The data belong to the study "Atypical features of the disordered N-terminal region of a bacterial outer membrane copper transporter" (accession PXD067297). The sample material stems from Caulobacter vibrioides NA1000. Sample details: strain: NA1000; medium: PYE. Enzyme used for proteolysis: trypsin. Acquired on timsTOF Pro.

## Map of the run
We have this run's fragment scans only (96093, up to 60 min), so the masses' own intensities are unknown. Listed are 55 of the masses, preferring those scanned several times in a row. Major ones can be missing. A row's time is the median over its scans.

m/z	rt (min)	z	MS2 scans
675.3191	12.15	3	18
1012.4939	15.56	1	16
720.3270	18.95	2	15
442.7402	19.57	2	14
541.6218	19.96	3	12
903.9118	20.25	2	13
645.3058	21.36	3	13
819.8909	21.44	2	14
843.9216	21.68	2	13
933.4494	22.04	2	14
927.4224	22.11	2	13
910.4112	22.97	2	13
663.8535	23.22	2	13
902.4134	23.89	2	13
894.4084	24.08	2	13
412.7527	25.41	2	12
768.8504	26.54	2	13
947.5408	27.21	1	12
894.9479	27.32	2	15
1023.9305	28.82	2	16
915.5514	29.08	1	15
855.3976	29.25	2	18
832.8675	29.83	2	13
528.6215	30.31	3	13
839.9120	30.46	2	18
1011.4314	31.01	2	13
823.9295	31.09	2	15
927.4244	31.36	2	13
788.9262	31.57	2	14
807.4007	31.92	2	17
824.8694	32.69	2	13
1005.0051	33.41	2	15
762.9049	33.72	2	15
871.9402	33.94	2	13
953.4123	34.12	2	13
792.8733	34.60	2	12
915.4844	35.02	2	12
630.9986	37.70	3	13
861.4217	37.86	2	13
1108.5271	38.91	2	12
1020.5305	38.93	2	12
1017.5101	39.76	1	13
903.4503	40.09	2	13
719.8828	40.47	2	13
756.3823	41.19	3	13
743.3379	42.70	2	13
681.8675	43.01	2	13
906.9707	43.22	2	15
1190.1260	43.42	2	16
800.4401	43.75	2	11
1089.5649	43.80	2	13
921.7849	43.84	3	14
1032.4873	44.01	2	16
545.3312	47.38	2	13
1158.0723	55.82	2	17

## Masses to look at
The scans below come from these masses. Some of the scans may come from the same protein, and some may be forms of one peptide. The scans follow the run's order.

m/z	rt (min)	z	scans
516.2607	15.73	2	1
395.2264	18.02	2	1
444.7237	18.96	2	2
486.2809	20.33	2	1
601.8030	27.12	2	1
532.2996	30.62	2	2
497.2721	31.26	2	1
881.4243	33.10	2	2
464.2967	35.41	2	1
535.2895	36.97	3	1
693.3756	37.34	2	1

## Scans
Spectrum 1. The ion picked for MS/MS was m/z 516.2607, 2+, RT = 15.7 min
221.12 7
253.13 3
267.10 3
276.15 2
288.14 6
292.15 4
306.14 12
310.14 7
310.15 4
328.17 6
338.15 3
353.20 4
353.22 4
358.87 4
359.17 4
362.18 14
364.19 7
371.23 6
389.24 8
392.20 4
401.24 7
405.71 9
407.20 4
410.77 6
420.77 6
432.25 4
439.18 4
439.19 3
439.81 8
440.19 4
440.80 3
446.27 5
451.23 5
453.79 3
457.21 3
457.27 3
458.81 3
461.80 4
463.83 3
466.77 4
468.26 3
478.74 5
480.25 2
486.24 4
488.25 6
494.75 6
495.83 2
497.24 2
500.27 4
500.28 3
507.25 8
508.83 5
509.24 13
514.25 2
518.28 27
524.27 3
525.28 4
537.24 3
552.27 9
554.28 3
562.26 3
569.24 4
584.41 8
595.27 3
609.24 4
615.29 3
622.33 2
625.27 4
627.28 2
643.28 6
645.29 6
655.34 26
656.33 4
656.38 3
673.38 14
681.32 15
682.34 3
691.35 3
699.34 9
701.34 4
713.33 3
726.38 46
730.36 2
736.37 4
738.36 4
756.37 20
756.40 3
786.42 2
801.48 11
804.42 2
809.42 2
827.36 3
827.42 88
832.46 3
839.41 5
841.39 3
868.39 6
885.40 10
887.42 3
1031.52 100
Likeliest peptide: GFTAHEIEK [99%]
Source protein: Vitamin B12-dependent ribonucleotide reductase (CCNA_01966, A0A0H3C970)
Explained peaks:
827.42	y7
726.38	y6
518.28	y4
655.34	y5
756.37	b7
306.14	b3
885.40	b8
507.25	parent-H2O++
389.24	y3
288.14	b3-H2O
643.28	b6
328.17	y5++
371.23	y3-H2O
451.23	int AHEI
478.74	y8-H2O++
359.17	b4-H2O
500.27	y4-H2O
738.36	b7-H2O
625.27	b6-H2O
615.29	a6
439.19	int TAHE
338.15	int AHE
809.42	y7-H2O
276.15	y2
514.25	b5

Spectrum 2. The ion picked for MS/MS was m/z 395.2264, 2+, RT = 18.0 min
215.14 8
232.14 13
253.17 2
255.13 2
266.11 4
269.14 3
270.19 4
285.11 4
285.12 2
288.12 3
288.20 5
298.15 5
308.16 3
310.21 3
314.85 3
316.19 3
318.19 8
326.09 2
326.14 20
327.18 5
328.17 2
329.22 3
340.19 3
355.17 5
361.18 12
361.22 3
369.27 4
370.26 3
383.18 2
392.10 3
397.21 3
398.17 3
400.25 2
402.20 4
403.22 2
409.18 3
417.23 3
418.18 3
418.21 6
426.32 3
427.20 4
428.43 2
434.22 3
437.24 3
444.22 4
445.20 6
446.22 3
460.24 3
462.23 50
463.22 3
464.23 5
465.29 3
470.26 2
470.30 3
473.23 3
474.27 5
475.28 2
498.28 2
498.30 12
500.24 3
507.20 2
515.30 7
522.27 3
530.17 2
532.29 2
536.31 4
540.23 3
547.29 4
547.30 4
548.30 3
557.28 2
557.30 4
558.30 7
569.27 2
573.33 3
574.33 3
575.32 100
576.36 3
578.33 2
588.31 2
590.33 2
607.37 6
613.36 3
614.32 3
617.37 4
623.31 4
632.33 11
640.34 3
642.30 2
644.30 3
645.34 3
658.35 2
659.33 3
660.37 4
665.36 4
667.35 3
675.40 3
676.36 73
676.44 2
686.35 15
Likeliest peptide: LTITEGR [95%]
Source protein: Pseudouridine synthase (CCNA_01915, A0A0H3C9F0)
Explained peaks:
575.32	y5
676.36	y6
462.23	y4
232.14	y2
361.18	y3
215.14	b2
445.20	y4-NH3
557.30	y5-H2O
444.22	y4-H2O
288.12	int TEG
310.21	b3-H2O
659.33	y6-NH3
316.19	int TIT
658.35	y6-H2O

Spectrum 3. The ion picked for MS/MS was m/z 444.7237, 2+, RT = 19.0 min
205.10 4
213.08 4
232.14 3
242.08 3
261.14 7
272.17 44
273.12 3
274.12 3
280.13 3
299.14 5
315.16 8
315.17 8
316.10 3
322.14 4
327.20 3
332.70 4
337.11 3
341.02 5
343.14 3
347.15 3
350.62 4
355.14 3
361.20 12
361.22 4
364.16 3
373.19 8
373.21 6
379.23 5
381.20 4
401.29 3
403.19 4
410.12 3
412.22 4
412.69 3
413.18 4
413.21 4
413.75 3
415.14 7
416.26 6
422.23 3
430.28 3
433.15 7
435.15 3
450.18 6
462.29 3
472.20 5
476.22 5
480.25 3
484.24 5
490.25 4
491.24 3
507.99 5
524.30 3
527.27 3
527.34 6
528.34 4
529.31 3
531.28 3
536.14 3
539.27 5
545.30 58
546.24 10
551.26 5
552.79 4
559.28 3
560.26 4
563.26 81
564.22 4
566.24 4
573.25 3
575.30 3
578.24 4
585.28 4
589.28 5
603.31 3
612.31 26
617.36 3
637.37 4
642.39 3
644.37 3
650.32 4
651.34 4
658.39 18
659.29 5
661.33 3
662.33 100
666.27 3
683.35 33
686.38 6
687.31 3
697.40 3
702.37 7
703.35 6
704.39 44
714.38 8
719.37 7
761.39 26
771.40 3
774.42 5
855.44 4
Likeliest peptide: no peptide assigned

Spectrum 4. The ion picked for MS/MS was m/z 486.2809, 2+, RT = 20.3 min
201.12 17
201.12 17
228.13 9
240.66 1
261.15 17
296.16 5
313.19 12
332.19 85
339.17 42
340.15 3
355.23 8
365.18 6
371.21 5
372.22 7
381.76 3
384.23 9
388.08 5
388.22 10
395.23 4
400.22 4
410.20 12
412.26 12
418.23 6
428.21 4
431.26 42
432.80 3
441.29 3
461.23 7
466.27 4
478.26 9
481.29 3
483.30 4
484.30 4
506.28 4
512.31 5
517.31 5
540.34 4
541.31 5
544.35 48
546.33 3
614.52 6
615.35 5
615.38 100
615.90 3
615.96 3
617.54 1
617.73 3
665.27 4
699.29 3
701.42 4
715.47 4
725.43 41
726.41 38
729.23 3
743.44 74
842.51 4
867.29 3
Likeliest peptide: EVQALVAGGK [99%]
Source protein: Pseudouridine synthase (CCNA_01915, A0A0H3C9F0)
Explained peaks:
615.38	y7
332.19	y4
743.44	y8
544.35	y6
339.17	b3-H2O
431.26	y5
726.41	y8-NH3
261.15	y3
201.12	a2
410.20	b4-H2O
313.19	int QAL
372.22	y8++
541.31	b5
842.51	y9
428.21	b4
340.15	b3-NH3

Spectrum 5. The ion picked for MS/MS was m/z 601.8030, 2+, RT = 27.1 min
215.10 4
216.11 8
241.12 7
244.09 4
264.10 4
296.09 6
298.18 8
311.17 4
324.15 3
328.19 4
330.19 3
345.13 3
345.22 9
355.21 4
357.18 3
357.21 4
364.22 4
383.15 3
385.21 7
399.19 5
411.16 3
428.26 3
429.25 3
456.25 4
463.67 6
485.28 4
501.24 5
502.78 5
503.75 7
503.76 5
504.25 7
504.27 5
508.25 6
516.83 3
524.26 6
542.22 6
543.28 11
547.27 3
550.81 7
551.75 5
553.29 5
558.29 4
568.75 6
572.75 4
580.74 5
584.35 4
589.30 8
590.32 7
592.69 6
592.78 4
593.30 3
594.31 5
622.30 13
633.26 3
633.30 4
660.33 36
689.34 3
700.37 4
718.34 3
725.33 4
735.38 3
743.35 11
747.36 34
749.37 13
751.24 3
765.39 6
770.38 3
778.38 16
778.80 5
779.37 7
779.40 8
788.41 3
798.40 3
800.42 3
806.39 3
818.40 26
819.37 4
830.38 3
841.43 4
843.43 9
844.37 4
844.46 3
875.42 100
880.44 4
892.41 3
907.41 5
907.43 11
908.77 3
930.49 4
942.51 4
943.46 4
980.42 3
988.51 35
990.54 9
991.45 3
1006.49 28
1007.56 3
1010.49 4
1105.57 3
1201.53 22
Likeliest peptide: DVLGASAEDVAR [99%]
Source protein: Vitamin B12-dependent ribonucleotide reductase (CCNA_01966, A0A0H3C970)
Explained peaks:
875.42	y9
660.33	y6
988.51	y10
747.36	y7
818.40	y8
543.28	b6
743.35	b8
345.22	y3
589.30	y5
385.21	b4
1010.49	b11-H2O
328.19	b3
357.21	a4
456.25	b5
215.10	b2
725.33	b8-H2O
593.30	parent-NH3++

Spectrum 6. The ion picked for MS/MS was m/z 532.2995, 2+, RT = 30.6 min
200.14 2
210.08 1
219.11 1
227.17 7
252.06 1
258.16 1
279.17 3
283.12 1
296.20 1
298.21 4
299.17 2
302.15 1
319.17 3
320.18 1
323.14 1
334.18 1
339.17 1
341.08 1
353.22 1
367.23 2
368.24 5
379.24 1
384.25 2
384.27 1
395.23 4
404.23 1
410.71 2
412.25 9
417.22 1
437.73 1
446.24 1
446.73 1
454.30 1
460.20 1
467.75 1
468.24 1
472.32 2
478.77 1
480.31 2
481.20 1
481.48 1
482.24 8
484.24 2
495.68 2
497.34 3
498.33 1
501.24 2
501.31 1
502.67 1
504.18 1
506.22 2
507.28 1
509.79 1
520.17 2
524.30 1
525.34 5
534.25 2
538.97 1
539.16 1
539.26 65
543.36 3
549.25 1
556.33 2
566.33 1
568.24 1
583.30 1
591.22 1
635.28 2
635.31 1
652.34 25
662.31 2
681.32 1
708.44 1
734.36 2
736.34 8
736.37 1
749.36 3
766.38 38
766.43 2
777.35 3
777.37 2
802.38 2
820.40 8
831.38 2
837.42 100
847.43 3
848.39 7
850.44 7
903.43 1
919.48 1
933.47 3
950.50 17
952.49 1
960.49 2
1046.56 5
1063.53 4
Likeliest peptide: LLANLGYGSR [99%]
Source protein: Pseudouridine synthase (CCNA_01915, A0A0H3C9F0)
Explained peaks:
837.42	y8
539.26	y5
766.38	y7
652.34	y6
950.50	y9
412.25	b4
820.40	y8-NH3
482.24	y4
227.17	b2
525.34	b5
298.21	b3
395.23	b4-NH3
933.47	y9-NH3
749.36	y7-NH3
319.17	y3
497.34	a5
410.71	y8-NH3++
299.17	int LAN
635.31	y6-NH3
302.15	y3-NH3

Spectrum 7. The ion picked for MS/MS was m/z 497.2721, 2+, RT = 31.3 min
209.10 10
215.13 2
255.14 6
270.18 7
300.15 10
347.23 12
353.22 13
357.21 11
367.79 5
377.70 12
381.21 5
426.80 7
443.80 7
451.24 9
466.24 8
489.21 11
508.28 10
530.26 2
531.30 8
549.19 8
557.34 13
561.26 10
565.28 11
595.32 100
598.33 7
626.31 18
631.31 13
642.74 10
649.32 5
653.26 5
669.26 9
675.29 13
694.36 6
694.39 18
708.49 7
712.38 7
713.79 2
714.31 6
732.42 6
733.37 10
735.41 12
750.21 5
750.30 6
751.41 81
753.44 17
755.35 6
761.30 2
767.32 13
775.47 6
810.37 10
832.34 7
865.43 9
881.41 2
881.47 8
Likeliest peptide: ELGVSYLGR [99%]
Source protein: Vitamin B12-dependent ribonucleotide reductase (CCNA_01966, A0A0H3C970)
Explained peaks:
595.32	y5
751.41	y7
694.39	y6
631.31	b6-H2O
357.21	int LGVS
508.28	y4
300.15	b3
270.18	int LGV
381.21	b4-H2O
649.32	b6
215.13	a2

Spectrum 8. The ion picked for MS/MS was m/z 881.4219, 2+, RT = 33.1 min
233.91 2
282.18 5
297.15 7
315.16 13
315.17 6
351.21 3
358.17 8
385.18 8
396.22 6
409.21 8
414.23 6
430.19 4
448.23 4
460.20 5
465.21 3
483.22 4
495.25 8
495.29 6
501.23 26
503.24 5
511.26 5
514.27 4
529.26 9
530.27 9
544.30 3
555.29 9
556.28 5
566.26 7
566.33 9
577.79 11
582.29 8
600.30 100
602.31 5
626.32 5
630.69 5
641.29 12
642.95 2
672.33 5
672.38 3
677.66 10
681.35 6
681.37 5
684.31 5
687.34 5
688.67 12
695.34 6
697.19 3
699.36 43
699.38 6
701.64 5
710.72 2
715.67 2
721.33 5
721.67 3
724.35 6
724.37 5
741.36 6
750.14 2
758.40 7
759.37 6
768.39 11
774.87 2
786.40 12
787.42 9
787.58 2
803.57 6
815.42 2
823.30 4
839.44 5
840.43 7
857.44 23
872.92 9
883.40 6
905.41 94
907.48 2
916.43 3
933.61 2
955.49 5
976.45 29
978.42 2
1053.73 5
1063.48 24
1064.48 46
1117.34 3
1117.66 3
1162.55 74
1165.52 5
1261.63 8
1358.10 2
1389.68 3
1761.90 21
Likeliest peptide: ADSVQVVSAPSSWSDAR [90%]
Source protein: Vitamin B12-dependent ribonucleotide reductase (CCNA_01966, A0A0H3C970)
Explained peaks:
600.30	b6
905.41	y8
1162.55	y11
699.36	b7
976.45	y9
501.23	b5
1063.48	y10
857.44	b9
786.40	b8
768.39	b8-H2O
872.92	parent-NH3++
582.29	b6-H2O
1261.63	y12
840.43	b9-NH3
695.34	y13++
681.37	b7-H2O
839.44	b9-H2O
721.33	y6
483.22	b5-H2O
430.19	int DSVQ
1389.68	y13

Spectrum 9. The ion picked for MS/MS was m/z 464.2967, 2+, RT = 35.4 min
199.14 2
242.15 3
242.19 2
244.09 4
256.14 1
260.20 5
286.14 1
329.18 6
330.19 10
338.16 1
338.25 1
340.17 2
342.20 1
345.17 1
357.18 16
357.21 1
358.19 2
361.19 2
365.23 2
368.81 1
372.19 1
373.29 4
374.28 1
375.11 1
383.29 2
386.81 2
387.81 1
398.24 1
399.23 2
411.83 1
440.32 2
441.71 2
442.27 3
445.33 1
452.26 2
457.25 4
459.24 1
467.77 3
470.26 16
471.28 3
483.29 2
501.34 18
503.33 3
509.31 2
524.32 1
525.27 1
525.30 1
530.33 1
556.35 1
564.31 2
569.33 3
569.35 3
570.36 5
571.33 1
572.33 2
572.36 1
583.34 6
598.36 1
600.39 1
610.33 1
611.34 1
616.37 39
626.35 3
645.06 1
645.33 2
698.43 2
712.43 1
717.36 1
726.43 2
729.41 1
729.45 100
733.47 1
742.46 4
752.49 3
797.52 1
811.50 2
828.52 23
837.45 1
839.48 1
Likeliest peptide: VVLDGAILK [99%]
Source protein: Pseudouridine synthase (CCNA_01915, A0A0H3C9F0)
Explained peaks:
729.45	y7
616.37	y6
828.52	y8
501.34	y5
357.18	int LDGA
260.20	y2
373.29	y3
242.15	int GAI
365.23	y7++
242.19	y2-H2O
811.50	y8-NH3
712.43	y7-NH3
598.36	y6-H2O
286.14	int LDG

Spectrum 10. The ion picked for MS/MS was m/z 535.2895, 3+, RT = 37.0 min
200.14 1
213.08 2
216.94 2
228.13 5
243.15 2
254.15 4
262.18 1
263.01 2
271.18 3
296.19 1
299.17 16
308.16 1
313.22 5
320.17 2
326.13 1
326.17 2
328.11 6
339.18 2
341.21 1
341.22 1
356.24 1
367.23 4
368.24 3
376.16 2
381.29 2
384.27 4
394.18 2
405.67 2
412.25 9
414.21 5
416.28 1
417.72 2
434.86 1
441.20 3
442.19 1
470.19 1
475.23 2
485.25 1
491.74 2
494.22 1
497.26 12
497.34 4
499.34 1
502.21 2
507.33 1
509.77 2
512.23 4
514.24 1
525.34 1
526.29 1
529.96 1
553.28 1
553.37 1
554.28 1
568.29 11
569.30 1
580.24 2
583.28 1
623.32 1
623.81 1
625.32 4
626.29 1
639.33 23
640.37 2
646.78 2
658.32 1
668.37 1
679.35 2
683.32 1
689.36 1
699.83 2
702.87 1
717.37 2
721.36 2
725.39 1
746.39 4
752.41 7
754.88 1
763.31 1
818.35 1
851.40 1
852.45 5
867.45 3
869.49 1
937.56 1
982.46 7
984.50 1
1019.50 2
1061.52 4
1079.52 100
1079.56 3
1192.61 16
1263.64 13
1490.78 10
Likeliest peptide: IGGIALPDDLAAGQHR [99%]
Source protein: Pseudouridine synthase (CCNA_01915, A0A0H3C9F0)
Explained peaks:
1079.52	y10
639.33	y6
1192.61	y11
299.17	int GGIA
1263.64	y12
497.26	y4
568.29	y5
1490.78	y15
412.25	b5
982.46	y9
752.41	y7
328.11	int PDD
228.13	b3
313.22	a4
852.45	b9
1061.52	y10-H2O
497.34	a6
512.23	int PDDLA
441.20	int LPDD
867.45	y8
717.37	y14++
491.74	y9++
326.17	int LPD
394.18	int AGQH
320.17	y6++
200.14	a3
341.22	b4
623.32	y12-H2O++
623.81	y12-NH3++
525.34	b6
507.33	b6-H2O

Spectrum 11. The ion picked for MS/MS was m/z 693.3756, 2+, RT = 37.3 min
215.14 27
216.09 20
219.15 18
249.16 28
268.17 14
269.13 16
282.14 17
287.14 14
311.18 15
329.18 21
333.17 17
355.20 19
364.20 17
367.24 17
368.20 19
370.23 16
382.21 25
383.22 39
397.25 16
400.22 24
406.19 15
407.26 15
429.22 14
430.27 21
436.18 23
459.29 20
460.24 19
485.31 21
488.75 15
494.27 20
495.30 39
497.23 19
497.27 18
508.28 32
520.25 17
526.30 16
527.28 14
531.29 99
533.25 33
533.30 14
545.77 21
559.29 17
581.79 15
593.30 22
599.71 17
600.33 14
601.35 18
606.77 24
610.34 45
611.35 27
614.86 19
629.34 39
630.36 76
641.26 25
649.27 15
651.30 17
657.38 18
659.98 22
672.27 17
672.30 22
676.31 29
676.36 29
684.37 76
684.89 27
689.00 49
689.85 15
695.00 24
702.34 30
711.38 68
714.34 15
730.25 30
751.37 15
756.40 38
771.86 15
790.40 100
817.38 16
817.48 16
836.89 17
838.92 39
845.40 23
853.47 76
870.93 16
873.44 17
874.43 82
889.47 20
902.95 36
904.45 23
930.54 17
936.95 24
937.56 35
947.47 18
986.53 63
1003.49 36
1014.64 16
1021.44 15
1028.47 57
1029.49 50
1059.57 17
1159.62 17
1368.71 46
Likeliest peptide: LNTALDQVADAVR [90%]
Source protein: Vitamin B12-dependent ribonucleotide reductase (CCNA_01966, A0A0H3C970)
Explained peaks:
531.29	y5
630.36	y6
684.37	parent-H2O++
986.53	y9
495.30	b5-H2O
756.40	b7
382.21	b4-H2O
400.22	b4
329.18	b3
873.44	y8
311.18	b3-H2O

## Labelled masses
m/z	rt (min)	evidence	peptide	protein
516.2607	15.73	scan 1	GFTAHEIEK	Vitamin B12-dependent ribonucleotide reductase (A0A0H3C970)
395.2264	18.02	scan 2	LTITEGR	Pseudouridine synthase (A0A0H3C9F0)
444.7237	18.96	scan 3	no label	-
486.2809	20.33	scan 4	EVQALVAGGK	Pseudouridine synthase (A0A0H3C9F0)
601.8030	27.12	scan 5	DVLGASAEDVAR	Vitamin B12-dependent ribonucleotide reductase (A0A0H3C970)
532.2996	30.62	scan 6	LLANLGYGSR	Pseudouridine synthase (A0A0H3C9F0)
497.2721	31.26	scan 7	ELGVSYLGR	Vitamin B12-dependent ribonucleotide reductase (A0A0H3C970)
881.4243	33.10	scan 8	ADSVQVVSAPSSWSDAR	Vitamin B12-dependent ribonucleotide reductase (A0A0H3C970)
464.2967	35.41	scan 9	VVLDGAILK	Pseudouridine synthase (A0A0H3C9F0)
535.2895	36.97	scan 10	IGGIALPDDLAAGQHR	Pseudouridine synthase (A0A0H3C9F0)
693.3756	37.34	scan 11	LNTALDQVADAVR	Vitamin B12-dependent ribonucleotide reductase (A0A0H3C970)

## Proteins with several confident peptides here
- Scans 1, 5, 7, 8 and 11: 5 peptides of Vitamin B12-dependent ribonucleotide reductase (CCNA_01966, A0A0H3C970). These scans cover residues 22-38, 142-154, 490-498, 525-536 and 789-797 of its 907 residues.
- Scans 2, 4, 6, 9 and 10: 5 peptides of Pseudouridine synthase (CCNA_01915, A0A0H3C9F0). These scans cover residues 12-21, 23-41, 188-194 and 217-232 of its 246 residues.